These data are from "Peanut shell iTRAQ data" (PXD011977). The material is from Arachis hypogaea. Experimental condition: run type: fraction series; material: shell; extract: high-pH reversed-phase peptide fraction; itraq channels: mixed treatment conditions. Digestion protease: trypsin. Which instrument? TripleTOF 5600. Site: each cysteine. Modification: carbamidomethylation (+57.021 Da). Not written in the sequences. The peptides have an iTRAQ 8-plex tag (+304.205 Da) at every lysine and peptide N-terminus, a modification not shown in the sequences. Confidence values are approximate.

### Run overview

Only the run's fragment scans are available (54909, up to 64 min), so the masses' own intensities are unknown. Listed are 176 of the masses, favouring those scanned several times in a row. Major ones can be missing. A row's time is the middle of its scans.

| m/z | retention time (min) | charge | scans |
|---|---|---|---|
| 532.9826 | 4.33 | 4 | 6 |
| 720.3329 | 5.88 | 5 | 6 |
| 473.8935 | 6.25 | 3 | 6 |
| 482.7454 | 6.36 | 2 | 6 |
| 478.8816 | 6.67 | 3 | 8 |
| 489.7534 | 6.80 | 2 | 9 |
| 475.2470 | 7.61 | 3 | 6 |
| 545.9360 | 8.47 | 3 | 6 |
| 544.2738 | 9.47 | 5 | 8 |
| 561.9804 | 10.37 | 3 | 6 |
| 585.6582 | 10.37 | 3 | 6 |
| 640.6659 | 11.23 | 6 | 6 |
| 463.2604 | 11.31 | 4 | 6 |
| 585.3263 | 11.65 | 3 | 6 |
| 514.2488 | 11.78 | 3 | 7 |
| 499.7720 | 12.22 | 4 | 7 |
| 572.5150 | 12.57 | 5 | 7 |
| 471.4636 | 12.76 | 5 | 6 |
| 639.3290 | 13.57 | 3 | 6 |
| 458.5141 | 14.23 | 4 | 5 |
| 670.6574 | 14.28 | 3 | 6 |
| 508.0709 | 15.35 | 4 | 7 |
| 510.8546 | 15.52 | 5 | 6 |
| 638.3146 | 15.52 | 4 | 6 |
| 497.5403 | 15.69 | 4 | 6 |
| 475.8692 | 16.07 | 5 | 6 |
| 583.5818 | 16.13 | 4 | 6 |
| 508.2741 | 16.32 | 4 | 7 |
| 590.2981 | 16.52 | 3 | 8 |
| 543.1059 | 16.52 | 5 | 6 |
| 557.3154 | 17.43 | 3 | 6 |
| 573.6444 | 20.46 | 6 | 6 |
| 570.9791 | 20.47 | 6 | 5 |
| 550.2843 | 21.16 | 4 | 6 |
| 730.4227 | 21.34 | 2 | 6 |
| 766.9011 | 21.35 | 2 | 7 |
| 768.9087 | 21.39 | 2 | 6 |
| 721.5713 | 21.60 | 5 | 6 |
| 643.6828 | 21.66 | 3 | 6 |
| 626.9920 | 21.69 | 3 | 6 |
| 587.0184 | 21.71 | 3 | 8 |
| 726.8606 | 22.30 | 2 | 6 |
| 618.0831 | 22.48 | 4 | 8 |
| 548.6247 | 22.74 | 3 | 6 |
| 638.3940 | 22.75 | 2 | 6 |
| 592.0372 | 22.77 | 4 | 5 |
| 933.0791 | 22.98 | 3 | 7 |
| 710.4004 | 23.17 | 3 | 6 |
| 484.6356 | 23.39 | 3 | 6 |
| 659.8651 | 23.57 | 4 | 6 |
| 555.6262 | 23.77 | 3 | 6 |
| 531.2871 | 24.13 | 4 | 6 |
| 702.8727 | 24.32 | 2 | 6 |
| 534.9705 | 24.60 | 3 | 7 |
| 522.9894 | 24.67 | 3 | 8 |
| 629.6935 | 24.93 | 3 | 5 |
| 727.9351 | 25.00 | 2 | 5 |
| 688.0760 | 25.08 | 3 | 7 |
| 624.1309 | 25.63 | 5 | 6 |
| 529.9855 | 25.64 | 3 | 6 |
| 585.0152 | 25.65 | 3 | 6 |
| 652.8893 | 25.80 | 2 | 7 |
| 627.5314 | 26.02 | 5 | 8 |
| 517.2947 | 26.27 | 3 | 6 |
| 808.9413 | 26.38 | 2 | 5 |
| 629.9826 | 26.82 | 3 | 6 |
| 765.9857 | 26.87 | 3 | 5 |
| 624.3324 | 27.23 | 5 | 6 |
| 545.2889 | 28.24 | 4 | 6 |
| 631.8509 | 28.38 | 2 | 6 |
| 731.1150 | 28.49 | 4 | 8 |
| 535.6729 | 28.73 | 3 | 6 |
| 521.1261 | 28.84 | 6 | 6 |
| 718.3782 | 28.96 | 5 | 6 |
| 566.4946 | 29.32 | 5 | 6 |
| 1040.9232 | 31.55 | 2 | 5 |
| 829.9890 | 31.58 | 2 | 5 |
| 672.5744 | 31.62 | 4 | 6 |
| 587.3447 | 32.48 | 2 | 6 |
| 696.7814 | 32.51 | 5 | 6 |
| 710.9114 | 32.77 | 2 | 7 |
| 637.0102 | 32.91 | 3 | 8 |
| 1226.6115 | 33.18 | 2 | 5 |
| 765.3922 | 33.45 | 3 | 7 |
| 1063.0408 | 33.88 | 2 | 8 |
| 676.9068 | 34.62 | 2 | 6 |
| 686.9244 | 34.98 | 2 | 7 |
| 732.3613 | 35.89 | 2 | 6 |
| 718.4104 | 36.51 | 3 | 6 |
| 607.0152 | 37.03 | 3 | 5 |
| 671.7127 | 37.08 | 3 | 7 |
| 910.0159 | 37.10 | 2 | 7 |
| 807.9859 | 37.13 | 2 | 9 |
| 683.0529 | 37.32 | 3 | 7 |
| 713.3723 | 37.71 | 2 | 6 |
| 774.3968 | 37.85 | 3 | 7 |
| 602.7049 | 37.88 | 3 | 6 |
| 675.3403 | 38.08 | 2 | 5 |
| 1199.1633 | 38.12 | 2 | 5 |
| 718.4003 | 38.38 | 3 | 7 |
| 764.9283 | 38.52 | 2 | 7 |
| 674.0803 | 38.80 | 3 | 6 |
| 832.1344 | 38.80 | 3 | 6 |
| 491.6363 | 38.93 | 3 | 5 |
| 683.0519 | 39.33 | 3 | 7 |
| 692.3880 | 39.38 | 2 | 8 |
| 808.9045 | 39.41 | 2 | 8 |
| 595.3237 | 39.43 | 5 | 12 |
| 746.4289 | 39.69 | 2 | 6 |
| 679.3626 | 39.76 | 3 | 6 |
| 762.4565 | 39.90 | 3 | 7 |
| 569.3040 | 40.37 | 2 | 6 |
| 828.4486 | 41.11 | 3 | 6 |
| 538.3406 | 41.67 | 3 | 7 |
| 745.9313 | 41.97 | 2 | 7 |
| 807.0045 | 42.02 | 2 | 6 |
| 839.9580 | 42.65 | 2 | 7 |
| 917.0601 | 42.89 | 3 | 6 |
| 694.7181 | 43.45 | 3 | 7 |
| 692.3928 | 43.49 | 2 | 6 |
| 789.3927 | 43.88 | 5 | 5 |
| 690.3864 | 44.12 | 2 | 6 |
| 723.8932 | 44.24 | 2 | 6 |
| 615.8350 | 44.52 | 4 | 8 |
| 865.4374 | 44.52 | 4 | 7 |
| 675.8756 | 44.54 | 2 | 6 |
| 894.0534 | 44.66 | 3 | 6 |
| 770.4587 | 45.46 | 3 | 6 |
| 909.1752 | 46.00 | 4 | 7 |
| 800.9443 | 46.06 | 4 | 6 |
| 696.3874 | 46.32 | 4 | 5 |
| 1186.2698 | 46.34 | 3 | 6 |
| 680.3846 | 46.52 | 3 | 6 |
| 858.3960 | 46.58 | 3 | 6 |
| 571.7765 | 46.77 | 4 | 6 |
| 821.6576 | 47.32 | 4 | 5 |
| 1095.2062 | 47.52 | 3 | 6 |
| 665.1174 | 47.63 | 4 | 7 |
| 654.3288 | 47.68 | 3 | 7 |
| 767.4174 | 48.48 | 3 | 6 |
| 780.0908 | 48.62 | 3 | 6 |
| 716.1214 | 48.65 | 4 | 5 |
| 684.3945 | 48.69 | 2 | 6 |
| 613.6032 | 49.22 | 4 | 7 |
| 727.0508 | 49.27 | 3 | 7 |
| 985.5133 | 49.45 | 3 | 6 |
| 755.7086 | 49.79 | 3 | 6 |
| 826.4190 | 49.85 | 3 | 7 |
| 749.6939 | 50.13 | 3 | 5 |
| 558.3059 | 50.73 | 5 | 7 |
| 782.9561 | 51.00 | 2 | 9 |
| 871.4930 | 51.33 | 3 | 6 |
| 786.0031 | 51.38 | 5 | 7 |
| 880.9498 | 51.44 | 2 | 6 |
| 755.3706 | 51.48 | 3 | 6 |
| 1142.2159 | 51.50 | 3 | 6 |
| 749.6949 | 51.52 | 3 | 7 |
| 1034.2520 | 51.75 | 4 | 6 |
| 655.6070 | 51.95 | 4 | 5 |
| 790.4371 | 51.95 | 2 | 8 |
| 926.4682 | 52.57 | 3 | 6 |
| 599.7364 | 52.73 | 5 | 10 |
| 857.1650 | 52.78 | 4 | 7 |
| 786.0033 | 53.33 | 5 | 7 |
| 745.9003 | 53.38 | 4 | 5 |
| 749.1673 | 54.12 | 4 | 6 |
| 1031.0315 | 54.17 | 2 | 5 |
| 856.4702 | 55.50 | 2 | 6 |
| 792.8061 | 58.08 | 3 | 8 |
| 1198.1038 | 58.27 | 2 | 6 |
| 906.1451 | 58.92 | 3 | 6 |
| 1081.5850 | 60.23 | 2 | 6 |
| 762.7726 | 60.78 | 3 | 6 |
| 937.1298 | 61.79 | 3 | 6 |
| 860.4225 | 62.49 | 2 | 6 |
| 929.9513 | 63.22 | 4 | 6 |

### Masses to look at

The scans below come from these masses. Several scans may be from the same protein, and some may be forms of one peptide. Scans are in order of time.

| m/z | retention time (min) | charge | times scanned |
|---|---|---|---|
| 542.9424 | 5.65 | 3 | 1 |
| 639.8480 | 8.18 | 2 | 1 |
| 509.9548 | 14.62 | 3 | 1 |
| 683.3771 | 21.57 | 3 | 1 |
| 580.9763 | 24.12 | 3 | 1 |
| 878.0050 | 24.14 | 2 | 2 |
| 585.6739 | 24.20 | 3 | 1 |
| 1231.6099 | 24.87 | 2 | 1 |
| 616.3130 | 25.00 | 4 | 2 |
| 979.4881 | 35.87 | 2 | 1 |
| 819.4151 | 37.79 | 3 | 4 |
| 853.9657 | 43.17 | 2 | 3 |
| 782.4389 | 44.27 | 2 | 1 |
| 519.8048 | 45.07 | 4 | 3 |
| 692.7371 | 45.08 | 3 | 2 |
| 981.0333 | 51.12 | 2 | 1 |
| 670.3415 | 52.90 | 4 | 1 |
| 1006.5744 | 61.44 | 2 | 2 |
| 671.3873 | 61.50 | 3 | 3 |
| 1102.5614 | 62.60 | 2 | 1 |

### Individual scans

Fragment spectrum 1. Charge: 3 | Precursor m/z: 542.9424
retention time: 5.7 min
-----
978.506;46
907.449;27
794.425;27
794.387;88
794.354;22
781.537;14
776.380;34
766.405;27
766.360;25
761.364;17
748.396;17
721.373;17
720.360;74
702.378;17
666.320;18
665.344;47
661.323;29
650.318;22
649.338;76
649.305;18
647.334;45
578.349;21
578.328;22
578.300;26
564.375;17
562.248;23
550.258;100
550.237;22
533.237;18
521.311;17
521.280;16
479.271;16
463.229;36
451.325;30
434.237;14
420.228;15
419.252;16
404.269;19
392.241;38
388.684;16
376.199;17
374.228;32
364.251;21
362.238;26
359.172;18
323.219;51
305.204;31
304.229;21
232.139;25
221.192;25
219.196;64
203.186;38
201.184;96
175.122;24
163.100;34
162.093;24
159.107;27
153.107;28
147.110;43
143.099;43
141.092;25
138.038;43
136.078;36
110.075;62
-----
Matches:
1. SEGSEIAVSSSGGR: secure, 99%
Protein: 26.5 kDa heat shock protein (Ahy_B09g094710, A0A444XC39)
What each peak is: 175.12 -> y1; 232.14 -> y2; 376.20 -> y4; 463.23 -> y5; 550.26 -> y6; 649.34 -> y7; 720.36 -> y8; 392.24 -> b1; 521.28 -> b2; 578.30 -> b3; 665.34 -> b4; 794.39 -> b5; 907.45 -> b6; 978.51 -> b7; 359.17 -> y4-NH3; 533.24 -> y6-NH3; 647.33 -> b4-H2O; 776.38 -> b5-H2O; 364.25 -> a1

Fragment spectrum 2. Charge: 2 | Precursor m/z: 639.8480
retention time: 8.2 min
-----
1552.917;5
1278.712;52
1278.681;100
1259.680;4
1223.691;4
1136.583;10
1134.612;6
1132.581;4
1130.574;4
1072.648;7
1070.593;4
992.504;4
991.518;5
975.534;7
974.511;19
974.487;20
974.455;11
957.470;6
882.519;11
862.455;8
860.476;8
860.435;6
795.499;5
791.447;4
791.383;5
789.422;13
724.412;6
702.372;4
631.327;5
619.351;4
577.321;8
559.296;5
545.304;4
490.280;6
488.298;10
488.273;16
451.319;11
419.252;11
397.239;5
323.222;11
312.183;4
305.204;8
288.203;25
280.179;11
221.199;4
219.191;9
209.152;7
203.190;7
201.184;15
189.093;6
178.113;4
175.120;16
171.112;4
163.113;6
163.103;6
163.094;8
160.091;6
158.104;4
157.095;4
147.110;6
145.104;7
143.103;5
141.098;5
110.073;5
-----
Matches:
1. NASVDAELR: secure, 99%
Protein: TFIIS central domain-containing protein (Ahy_A08g040795, A0A445C0M1)
What each peak is: 175.12 -> y1; 288.20 -> y2; 488.27 -> y4; 702.37 -> y6; 789.42 -> y7; 860.44 -> y8; 419.25 -> b1; 577.32 -> b3; 862.46 -> b6; 991.52 -> b7; 974.49 -> b7-NH3; 631.33 -> precursor-NH3(2+); 1278.68 -> precursor

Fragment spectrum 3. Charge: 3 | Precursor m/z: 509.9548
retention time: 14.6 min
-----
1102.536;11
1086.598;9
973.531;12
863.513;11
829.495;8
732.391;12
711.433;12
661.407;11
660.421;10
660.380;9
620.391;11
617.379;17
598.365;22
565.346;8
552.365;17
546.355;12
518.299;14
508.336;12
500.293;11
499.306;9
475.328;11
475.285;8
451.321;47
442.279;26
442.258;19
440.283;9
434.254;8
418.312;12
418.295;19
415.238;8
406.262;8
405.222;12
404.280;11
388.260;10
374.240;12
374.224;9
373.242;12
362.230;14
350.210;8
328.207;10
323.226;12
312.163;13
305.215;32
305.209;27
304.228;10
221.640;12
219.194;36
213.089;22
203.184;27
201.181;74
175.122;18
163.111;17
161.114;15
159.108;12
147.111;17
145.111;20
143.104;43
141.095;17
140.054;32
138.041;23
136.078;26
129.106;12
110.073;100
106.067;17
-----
Matches:
1. HLGSPDVIVMR: secure, 98%
Protein: 11-beta-hydroxysteroid dehydrogenase A (STO-A, A7LB60)
What each peak is: 175.12 -> y1; 405.22 -> y3; 617.38 -> y5; 415.24 -> y7(2+); 973.53 -> y9; 1086.60 -> y10; 442.28 -> b1; 221.64 -> b1(2+); 350.21 -> b4(2+); 110.07 -> imm H; 305.22 -> cleaved tag

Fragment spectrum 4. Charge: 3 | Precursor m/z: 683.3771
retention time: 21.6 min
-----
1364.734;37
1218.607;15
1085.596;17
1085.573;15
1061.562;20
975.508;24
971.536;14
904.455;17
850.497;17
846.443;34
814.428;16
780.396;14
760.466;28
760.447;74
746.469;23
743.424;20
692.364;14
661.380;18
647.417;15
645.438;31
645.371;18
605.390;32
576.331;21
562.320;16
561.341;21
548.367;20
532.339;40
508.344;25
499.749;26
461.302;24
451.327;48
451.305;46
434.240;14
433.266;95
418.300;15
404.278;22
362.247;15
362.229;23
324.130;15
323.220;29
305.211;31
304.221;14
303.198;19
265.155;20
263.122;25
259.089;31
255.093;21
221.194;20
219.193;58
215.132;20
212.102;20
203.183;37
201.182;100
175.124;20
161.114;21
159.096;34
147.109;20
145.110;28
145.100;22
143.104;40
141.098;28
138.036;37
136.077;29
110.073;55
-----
Matches:
1. QVLDPNNIMNPGK: secure, 99%
Protein: D-lactate dehydrogenase (cytochrome) (Ahy_A06g026916, A0A445CM21)
What each peak is: 508.34 -> y2; 605.39 -> y3; 303.20 -> y3(2+); 433.27 -> b1; 532.34 -> b2; 760.45 -> b4; 971.54 -> b6; 1085.60 -> b7; 743.42 -> b4-NH3; 305.21 -> cleaved tag

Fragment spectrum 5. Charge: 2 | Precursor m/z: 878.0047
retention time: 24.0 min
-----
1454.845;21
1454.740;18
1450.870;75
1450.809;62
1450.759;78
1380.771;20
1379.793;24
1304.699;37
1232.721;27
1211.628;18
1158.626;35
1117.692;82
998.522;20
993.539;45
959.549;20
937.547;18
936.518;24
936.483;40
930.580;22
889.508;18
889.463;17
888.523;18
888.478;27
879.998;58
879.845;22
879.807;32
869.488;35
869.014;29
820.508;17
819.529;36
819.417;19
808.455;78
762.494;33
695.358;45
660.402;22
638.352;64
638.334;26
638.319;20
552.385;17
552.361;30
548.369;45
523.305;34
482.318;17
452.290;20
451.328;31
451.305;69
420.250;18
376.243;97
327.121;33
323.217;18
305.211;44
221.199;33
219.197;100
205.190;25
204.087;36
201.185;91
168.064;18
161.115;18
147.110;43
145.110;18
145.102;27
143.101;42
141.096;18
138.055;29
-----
Matches:
1. AFDGLQGPLTK: secure, 99%
Protein: Uncharacterized protein (Ahy_A04g017756, A0A445DBY4)
What each peak is: 552.36 -> y2; 762.49 -> y4; 819.53 -> y5; 1117.69 -> y8; 1232.72 -> y9; 1379.79 -> y10; 376.24 -> b1; 638.35 -> b3; 695.36 -> b4; 808.46 -> b5; 936.52 -> b6; 993.54 -> b7; 1304.70 -> b10; 869.01 -> precursor-H2O(2+); 869.49 -> precursor-NH3(2+); 305.21 -> cleaved tag

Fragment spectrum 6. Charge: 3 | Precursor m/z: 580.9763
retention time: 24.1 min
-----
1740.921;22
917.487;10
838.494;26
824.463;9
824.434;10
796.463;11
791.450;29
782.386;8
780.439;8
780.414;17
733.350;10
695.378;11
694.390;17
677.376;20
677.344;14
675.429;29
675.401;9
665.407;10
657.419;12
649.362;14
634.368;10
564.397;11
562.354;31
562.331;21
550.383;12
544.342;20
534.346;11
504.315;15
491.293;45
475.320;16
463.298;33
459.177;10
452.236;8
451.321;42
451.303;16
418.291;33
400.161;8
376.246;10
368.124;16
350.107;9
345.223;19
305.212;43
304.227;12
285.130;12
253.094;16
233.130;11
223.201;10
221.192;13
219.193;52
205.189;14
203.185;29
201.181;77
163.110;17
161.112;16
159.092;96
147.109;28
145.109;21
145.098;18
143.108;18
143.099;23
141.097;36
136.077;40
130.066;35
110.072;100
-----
Matches:
1. WWFHDDKV: secure, 99%
Protein: E2 ubiquitin-conjugating enzyme (Ahy_B05g079267, A0A444Z9E4)
What each peak is: 550.38 -> y2; 665.41 -> y3; 780.44 -> y4; 917.49 -> y5; 491.29 -> b1; 677.38 -> b2; 824.43 -> b3; 463.30 -> a1; 649.36 -> a2; 1740.92 -> precursor; 400.16 -> int FHD; 110.07 -> imm H; 159.09 -> imm W; 305.21 -> cleaved tag

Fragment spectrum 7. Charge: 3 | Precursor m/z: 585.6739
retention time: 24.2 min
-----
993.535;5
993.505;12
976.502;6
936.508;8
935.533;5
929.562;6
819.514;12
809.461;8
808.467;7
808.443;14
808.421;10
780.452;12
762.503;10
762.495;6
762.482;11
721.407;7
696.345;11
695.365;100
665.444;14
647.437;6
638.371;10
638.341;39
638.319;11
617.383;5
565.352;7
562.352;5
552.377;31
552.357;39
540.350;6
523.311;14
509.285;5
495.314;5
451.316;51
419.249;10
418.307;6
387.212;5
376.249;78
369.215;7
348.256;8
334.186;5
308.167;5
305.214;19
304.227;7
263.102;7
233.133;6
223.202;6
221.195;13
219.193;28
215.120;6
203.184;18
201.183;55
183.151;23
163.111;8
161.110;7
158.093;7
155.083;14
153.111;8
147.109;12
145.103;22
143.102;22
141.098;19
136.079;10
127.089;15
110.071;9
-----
Same neutral mass as scan 5, in a different charge state and at about the same time. Recurring here: scan 5's b3, b4, b5, b6, b7, y2, y4 and y5.
Matches:
1. AFDGLQGPLTK: secure, 99%
Protein: Uncharacterized protein (Ahy_A04g017756, A0A445DBY4)
What each peak is: 451.32 -> y1; 552.36 -> y2; 665.44 -> y3; 762.50 -> y4; 819.51 -> y5; 376.25 -> b1; 523.31 -> b2; 638.34 -> b3; 695.37 -> b4; 808.44 -> b5; 936.51 -> b6; 993.54 -> b7; 647.44 -> y3-H2O; 929.56 -> y6-H2O; 976.50 -> b7-NH3; 348.26 -> a1; 495.31 -> a2; 780.45 -> a5; 263.10 -> int FD; 305.21 -> cleaved tag

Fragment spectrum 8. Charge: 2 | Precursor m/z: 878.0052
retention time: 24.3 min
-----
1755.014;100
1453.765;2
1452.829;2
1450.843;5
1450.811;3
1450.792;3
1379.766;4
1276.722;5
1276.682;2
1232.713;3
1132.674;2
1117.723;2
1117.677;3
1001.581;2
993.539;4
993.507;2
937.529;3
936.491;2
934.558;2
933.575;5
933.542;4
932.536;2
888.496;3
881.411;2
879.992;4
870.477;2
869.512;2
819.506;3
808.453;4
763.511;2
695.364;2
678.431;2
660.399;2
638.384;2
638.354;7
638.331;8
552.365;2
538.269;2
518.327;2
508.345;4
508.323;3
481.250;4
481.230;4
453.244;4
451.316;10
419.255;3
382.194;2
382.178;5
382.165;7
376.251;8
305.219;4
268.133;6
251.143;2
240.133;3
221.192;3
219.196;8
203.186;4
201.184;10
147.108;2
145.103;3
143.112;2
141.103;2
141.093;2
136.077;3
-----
Same precursor as scan 5 and at about the same time. The peaks in common include scan 5's b3, b4, b5, b7, y2, y8, y9 and y10.
Matches:
1. AFDGLQGPLTK: secure, 99%
Protein: Uncharacterized protein (Ahy_A04g017756, A0A445DBY4)
What each peak is: 451.32 -> y1; 552.37 -> y2; 1117.68 -> y8; 1232.71 -> y9; 1379.77 -> y10; 376.25 -> b1; 638.35 -> b3; 695.36 -> b4; 808.45 -> b5; 936.49 -> b6; 993.54 -> b7; 869.51 -> precursor-NH3(2+); 1755.01 -> precursor

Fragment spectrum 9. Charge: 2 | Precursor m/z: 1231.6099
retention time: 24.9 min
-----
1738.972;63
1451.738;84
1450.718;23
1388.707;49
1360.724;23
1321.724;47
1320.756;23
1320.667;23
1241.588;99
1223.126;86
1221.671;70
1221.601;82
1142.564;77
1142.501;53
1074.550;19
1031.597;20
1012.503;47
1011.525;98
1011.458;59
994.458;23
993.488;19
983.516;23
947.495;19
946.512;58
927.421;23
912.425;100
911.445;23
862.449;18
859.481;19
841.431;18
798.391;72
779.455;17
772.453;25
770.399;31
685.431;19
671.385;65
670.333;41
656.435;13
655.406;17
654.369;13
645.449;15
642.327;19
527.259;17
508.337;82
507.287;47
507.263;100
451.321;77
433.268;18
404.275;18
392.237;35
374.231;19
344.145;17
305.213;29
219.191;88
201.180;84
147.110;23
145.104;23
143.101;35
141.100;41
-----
Matches:
1. SDYQNVMVFQSSTYGK: secure, 99%
Protein: spermidine synthase (Ahy_B05g078290, A0A444Z6Q9)
What each peak is: 451.32 -> y1; 508.34 -> y2; 772.45 -> y4; 859.48 -> y5; 946.51 -> y6; 1451.74 -> y10; 392.24 -> b1; 507.26 -> b2; 670.33 -> b3; 798.39 -> b4; 912.43 -> b5; 1142.56 -> b7; 1388.71 -> b9; 654.37 -> y3-NH3; 993.49 -> b6-H2O; 770.40 -> a4; 1223.13 -> precursor-NH3(2+); 305.21 -> cleaved tag

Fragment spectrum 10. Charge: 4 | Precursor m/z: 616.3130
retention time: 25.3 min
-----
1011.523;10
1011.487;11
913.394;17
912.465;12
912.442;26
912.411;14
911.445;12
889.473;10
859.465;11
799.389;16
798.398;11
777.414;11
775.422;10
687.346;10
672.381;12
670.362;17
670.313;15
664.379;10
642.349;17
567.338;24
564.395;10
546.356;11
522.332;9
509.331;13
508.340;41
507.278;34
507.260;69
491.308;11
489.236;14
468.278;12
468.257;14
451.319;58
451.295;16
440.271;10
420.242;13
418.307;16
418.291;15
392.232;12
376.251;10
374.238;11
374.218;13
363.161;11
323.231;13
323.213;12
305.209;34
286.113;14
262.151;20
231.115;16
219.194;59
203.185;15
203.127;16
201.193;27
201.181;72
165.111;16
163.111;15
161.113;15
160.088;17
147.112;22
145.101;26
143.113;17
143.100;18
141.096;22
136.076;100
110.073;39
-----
Same neutral mass as scan 9, in a different charge state and at about the same time. Shared peaks include that scan's b4, b5, y1 and y2.
Matches:
1. SDYQNVMVFQSSTYGK: probable, 90%
Protein: spermidine synthase (Ahy_B05g078290, A0A444Z6Q9)
What each peak is: 451.32 -> y1; 508.34 -> y2; 507.28 -> b2; 798.40 -> b4; 912.44 -> b5; 1011.52 -> b6; 491.31 -> y2-NH3; 642.35 -> a3; 136.08 -> imm Y

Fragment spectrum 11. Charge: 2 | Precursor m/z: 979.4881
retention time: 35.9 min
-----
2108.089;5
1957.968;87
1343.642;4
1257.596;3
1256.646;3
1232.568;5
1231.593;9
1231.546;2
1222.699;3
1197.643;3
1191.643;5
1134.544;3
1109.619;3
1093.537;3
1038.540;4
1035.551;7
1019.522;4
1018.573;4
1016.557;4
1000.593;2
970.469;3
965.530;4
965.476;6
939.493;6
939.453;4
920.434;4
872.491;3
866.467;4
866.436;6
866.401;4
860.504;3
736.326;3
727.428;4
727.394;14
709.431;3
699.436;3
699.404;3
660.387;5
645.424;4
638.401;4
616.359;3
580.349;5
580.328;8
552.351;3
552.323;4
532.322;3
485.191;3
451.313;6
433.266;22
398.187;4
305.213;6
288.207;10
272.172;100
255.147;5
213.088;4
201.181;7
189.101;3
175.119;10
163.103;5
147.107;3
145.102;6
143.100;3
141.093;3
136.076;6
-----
Matches:
1. QFFPDVAIGYEDPR: secure, 99%
Protein: spermidine synthase (Ahy_B05g078290, A0A444Z6Q9)
What each peak is: 175.12 -> y1; 272.17 -> y2; 736.33 -> y6; 920.43 -> y8; 1019.52 -> y9; 1134.54 -> y10; 1231.59 -> y11; 433.27 -> b1; 580.35 -> b2; 727.39 -> b3; 939.49 -> b5; 1038.54 -> b6; 1222.70 -> b8; 255.15 -> y2-NH3; 552.35 -> a2; 699.40 -> a3; 213.09 -> int PD; 136.08 -> imm Y; 305.21 -> cleaved tag

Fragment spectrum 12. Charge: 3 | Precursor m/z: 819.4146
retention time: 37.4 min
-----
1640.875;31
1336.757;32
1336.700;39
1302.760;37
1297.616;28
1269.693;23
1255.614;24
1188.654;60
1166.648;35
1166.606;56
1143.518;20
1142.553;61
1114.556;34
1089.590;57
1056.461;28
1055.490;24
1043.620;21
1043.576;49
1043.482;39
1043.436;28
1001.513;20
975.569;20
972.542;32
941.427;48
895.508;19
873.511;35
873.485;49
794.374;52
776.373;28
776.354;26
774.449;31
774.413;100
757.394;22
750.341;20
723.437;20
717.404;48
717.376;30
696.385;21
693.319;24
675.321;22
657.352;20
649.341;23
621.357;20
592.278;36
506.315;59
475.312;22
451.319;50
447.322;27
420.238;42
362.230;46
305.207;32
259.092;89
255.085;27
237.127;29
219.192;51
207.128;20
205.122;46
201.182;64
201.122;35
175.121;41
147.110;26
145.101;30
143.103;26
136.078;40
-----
Matches:
1. DGDTTFNSATVAVVGPNFLAR: secure, 99%
Protein: Pectinesterase (Ahy_B02g057814, A0A445AD05)
What each peak is: 175.12 -> y1; 506.32 -> y4; 717.40 -> y6; 774.41 -> y7; 873.49 -> y8; 1043.62 -> y10; 420.24 -> b1; 592.28 -> b3; 794.37 -> b5; 1055.49 -> b7; 757.39 -> y7-NH3; 675.32 -> b4-H2O; 776.37 -> b5-H2O

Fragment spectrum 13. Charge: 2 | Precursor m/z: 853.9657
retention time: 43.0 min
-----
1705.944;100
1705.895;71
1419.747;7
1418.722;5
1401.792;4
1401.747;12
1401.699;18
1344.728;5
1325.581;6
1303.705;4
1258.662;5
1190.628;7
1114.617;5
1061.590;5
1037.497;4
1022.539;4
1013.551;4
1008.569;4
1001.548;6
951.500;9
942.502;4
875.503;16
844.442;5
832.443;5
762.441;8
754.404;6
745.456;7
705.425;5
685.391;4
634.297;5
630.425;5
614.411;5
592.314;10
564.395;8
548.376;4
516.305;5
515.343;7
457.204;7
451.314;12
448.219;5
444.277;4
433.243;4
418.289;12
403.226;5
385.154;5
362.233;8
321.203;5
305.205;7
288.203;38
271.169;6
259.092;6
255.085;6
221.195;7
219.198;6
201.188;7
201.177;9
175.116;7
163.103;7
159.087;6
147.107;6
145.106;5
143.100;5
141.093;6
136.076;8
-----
Matches:
1. GTELGIWELDLR via the M+1 peak: secure, 99%
Protein: Protein SSUH2 homolog (Ahy_B04g072524, A0A444ZN52)
What each peak is: 175.12 -> y1; 288.20 -> y2; 403.23 -> y3; 516.31 -> y4; 1001.55 -> y8; 1114.62 -> y9; 1344.73 -> y11; 362.23 -> b1; 592.31 -> b3; 762.44 -> b5; 875.50 -> b6; 1061.59 -> b7; 1190.63 -> b8; 1303.71 -> b9; 1418.72 -> b10; 271.17 -> y2-NH3

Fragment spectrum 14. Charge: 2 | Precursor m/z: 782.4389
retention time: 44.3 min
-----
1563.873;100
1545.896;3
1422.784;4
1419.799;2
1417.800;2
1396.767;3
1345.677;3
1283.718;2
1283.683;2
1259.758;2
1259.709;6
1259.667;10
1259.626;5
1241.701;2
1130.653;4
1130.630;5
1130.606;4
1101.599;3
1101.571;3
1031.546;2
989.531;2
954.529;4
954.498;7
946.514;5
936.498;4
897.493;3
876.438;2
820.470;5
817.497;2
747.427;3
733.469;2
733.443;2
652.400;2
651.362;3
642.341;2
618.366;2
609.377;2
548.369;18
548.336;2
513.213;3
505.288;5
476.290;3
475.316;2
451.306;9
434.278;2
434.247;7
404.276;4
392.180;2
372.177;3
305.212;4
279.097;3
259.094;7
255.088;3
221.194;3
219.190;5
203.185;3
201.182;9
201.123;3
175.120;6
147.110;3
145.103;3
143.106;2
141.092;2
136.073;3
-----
Matches:
1. EAIEELVSLTR: probable, 90%
Protein: Plastid lipid-associated protein/fibrillin conserved domain-containing protein (Ahy_A09g041749, A0A445BDN3)
What each peak is: 175.12 -> y1; 476.29 -> y4; 946.51 -> y8; 1130.65 -> y10; 434.25 -> b1; 505.29 -> b2; 618.37 -> b3; 747.43 -> b4; 989.53 -> b6; 1563.87 -> precursor; 305.21 -> cleaved tag

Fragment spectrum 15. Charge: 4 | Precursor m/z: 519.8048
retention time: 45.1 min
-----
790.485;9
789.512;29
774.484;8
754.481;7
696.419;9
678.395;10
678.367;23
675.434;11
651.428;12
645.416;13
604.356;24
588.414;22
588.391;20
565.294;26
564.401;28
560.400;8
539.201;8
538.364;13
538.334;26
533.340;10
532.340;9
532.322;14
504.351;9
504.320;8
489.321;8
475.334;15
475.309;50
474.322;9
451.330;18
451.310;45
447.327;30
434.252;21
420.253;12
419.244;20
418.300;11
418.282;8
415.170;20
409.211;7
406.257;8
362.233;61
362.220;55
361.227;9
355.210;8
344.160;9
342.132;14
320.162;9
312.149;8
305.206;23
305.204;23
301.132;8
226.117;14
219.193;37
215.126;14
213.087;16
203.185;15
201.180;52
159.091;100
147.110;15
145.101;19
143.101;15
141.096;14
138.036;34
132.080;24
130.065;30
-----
Matches:
1. GIIWNNWVPQLK: secure, 99%
Protein: a variant or close relative of Uncharacterized protein (Ahy_A04g017756, A0A445DBY4)
What each peak is: 451.31 -> y1; 564.40 -> y2; 789.51 -> y4; 362.23 -> b1; 475.31 -> b2; 588.39 -> b3; 774.48 -> b4; 675.43 -> y3-NH3; 447.33 -> a2; 560.40 -> a3; 415.17 -> int WNN; 159.09 -> imm W

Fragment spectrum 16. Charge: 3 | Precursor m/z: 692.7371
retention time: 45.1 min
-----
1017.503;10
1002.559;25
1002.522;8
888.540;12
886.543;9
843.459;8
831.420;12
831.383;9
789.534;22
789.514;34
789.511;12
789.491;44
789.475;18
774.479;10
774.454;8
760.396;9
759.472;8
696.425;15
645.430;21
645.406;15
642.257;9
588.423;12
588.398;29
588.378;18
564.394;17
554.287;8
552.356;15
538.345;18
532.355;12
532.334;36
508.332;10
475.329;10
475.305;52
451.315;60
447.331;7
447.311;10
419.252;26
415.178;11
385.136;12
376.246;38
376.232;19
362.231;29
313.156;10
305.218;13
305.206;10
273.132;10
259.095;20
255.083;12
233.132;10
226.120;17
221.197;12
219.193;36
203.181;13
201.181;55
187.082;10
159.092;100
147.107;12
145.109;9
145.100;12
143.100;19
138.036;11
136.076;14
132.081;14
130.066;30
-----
The same neutral mass as scan 15, in a different charge state and at about the same time. Recurring here: scan 15's b1, b3, b4, y1, y2 and y4.
Matches:
1. GIIWNNWVPQLK: secure, 99%
Protein: a variant or close relative of Uncharacterized protein (Ahy_A04g017756, A0A445DBY4)
What each peak is: 451.32 -> y1; 564.39 -> y2; 789.51 -> y4; 362.23 -> b1; 588.40 -> b3; 774.48 -> b4; 1002.56 -> b6; 159.09 -> imm W

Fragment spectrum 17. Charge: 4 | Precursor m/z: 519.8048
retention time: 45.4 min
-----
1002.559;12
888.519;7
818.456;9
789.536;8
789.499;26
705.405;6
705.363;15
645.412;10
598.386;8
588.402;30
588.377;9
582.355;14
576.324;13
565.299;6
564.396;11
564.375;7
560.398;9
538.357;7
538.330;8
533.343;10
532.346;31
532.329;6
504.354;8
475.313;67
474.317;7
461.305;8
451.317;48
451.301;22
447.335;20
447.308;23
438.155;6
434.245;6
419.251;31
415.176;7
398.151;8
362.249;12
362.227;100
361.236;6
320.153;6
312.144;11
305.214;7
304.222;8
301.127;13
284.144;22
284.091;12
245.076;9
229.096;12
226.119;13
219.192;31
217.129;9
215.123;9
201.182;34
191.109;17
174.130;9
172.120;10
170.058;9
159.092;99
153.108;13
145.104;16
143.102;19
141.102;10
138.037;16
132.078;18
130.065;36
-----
The same precursor as scan 15 and at about the same time. Recurring here: that scan's b1, b2, b3, y1, y2 and y4.
Matches:
1. GIIWNNWVPQLK: secure, 99%
Protein: a variant or close relative of Uncharacterized protein (Ahy_A04g017756, A0A445DBY4)
What each peak is: 451.32 -> y1; 564.40 -> y2; 789.50 -> y4; 362.23 -> b1; 475.31 -> b2; 588.40 -> b3; 888.52 -> b5; 1002.56 -> b6; 560.40 -> a3; 159.09 -> imm W

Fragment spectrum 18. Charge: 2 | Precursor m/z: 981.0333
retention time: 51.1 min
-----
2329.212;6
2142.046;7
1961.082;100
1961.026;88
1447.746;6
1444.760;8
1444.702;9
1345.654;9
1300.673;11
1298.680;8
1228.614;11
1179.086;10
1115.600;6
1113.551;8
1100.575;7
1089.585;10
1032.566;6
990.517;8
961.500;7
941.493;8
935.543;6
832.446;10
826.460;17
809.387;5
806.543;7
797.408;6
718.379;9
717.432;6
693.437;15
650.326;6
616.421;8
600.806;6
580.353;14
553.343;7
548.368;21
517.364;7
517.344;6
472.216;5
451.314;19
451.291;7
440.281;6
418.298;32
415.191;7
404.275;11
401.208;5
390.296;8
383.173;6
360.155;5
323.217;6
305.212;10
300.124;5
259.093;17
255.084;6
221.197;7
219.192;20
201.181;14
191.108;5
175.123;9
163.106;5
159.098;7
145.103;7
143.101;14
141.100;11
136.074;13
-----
Matches:
1. IVVMSSVDSWLPAPR: probable, 90%
Protein: 11-beta-hydroxysteroid dehydrogenase A (STO-A, A7LB60)
What each peak is: 553.34 -> y5; 826.46 -> y7; 941.49 -> y8; 1345.65 -> y12; 1444.70 -> y13; 418.30 -> b1; 517.36 -> b2; 390.30 -> a1; 1961.08 -> precursor; 305.21 -> cleaved tag

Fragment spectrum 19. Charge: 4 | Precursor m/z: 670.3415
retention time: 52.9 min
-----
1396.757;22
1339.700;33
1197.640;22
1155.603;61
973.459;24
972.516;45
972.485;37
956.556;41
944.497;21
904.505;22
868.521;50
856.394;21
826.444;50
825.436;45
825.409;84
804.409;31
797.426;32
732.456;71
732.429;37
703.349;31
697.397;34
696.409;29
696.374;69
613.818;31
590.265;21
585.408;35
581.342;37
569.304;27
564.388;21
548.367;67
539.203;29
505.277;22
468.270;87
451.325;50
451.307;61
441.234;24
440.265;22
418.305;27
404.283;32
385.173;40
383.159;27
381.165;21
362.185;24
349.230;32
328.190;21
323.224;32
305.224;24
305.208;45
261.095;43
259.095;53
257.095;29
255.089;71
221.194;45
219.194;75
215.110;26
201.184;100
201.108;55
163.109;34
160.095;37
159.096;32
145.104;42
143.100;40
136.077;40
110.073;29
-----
Matches:
1. YIDEFVDYMEIHSPSPK: secure, 99%
Protein: Uncharacterized protein (Ahy_A04g017756, A0A445DBY4)
What each peak is: 451.33 -> y1; 548.37 -> y2; 732.46 -> y4; 956.56 -> y6; 804.41 -> y11(2+); 468.27 -> b1; 696.37 -> b3; 825.44 -> b4; 972.49 -> b5; 110.07 -> imm H; 136.08 -> imm Y

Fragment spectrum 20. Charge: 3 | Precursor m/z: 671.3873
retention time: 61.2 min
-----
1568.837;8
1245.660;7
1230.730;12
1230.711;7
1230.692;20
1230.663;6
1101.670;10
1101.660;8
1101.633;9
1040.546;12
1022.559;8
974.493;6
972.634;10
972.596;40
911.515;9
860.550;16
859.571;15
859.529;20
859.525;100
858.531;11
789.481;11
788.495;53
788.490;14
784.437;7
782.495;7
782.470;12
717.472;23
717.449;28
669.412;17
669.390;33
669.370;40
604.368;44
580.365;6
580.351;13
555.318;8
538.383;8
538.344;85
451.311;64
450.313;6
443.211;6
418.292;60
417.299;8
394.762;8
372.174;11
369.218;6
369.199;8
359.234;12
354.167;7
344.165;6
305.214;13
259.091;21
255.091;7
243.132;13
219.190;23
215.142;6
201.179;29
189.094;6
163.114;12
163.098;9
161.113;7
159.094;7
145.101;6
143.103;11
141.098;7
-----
Matches:
1. IWLAAIEELMSK: secure, 99%
Protein: Pectin acetylesterase (Ahy_A06g027221, A0A445CMY2)
What each peak is: 451.31 -> y1; 538.34 -> y2; 669.39 -> y3; 782.47 -> y4; 911.52 -> y5; 1040.55 -> y6; 418.29 -> b1; 604.37 -> b2; 717.45 -> b3; 788.50 -> b4; 859.53 -> b5; 972.63 -> b6; 1101.66 -> b7; 1230.71 -> b8; 1022.56 -> y6-H2O; 243.13 -> int IE; 259.09 -> int EE; 354.17 -> int IEE-H2O; 372.17 -> int IEE; 443.21 -> int AIEE; 159.09 -> imm W

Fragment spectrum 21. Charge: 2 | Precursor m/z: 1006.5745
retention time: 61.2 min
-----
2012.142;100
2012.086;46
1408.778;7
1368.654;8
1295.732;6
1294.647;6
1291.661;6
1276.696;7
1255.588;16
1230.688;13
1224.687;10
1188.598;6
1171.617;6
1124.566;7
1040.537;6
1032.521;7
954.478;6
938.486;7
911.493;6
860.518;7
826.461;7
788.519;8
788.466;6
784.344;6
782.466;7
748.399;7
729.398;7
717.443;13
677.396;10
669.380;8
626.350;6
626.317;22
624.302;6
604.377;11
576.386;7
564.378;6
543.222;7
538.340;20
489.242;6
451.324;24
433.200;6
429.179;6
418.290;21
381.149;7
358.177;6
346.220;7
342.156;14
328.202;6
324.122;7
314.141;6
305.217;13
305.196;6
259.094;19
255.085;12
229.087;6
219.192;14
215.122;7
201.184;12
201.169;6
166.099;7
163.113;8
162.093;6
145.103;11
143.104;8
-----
The same neutral mass as scan 20, at another charge and at about the same time. Shared peaks include scan 20's b1, b2, b3, b8, y2, y3, y4 and y6.
Matches:
1. IWLAAIEELMSK: secure, 99%
Protein: Pectin acetylesterase (Ahy_A06g027221, A0A445CMY2)
What each peak is: 451.32 -> y1; 538.34 -> y2; 669.38 -> y3; 782.47 -> y4; 911.49 -> y5; 1040.54 -> y6; 1224.69 -> y8; 1295.73 -> y9; 1408.78 -> y10; 418.29 -> b1; 604.38 -> b2; 717.44 -> b3; 1230.69 -> b8; 576.39 -> a2; 2012.14 -> precursor

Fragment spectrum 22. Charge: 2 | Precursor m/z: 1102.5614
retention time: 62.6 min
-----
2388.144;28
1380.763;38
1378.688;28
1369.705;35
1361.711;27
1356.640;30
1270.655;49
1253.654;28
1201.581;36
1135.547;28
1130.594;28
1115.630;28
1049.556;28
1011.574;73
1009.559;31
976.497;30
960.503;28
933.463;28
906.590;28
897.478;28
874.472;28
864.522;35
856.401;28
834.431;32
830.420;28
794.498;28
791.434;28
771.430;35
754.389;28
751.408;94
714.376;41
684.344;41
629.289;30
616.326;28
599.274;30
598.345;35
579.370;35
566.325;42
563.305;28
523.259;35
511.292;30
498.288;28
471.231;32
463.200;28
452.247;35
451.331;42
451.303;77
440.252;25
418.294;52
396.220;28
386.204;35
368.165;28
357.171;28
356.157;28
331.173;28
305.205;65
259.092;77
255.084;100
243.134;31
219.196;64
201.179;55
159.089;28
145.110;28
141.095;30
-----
Matches: no reliable match

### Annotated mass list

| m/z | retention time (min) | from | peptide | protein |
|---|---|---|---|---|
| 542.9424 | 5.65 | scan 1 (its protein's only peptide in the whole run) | SEGSEIAVSSSGGR | 26.5 kDa heat shock protein (A0A444XC39) (rests on one peptide) |
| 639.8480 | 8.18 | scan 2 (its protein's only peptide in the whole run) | NASVDAELR | TFIIS central domain-containing protein (A0A445C0M1) (rests on one peptide) |
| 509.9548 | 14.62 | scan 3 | HLGSPDVIVMR | STO-A |
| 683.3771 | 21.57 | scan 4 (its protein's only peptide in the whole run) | QVLDPNNIMNPGK | D-lactate dehydrogenase (cytochrome) (A0A445CM21) (rests on one peptide) |
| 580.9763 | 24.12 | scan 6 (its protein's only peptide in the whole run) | WWFHDDKV | E2 ubiquitin-conjugating enzyme (A0A444Z9E4) (rests on one peptide) |
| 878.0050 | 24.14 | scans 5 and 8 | AFDGLQGPLTK | Uncharacterized protein (A0A445DBY4) |
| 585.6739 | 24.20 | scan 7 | AFDGLQGPLTK | Uncharacterized protein (A0A445DBY4) |
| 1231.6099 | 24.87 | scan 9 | SDYQNVMVFQSSTYGK | spermidine synthase (A0A444Z6Q9) |
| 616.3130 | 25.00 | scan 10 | SDYQNVMVFQSSTYGK | spermidine synthase (A0A444Z6Q9) |
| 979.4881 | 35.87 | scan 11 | QFFPDVAIGYEDPR | spermidine synthase (A0A444Z6Q9) |
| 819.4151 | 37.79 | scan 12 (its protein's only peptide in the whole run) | DGDTTFNSATVAVVGPNFLAR | Pectinesterase (A0A445AD05) (rests on one peptide) |
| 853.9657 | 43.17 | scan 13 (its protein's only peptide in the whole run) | GTELGIWELDLR via the M+1 peak | Protein SSUH2 homolog (A0A444ZN52) (rests on one peptide) |
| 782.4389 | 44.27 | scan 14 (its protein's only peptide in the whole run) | EAIEELVSLTR | Plastid lipid-associated protein/fibrillin conserved domain-containing protein (A0A445BDN3) (rests on one peptide) |
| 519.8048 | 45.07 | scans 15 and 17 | GIIWNNWVPQLK | a variant or close relative of Uncharacterized protein (A0A445DBY4) |
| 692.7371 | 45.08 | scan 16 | GIIWNNWVPQLK | a variant or close relative of Uncharacterized protein (A0A445DBY4) |
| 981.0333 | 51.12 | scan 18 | IVVMSSVDSWLPAPR | STO-A |
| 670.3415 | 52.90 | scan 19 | YIDEFVDYMEIHSPSPK | Uncharacterized protein (A0A445DBY4) |
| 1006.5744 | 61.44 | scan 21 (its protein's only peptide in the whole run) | IWLAAIEELMSK | Pectin acetylesterase (A0A445CMY2) (rests on one peptide) |
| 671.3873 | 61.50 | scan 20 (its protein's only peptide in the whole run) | IWLAAIEELMSK | Pectin acetylesterase (A0A445CMY2) (rests on one peptide) |
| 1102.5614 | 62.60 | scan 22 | no label | - |

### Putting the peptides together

- Scans 3 and 18: 2 peptides of 11-beta-hydroxysteroid dehydrogenase A (STO-A, A7LB60). These scans cover residues 93-103 and 179-193 of its 349 residues.
- Scans 5, 7, 8, 15, 16, 17 and 19: 3 peptides of Uncharacterized protein (Ahy_A04g017756, A0A445DBY4) or of its close relatives.
- Scans 9, 10 and 11: 2 peptides of spermidine synthase (Ahy_B05g078290, A0A444Z6Q9). These scans cover residues 92-107 and 181-194 of its 419 residues.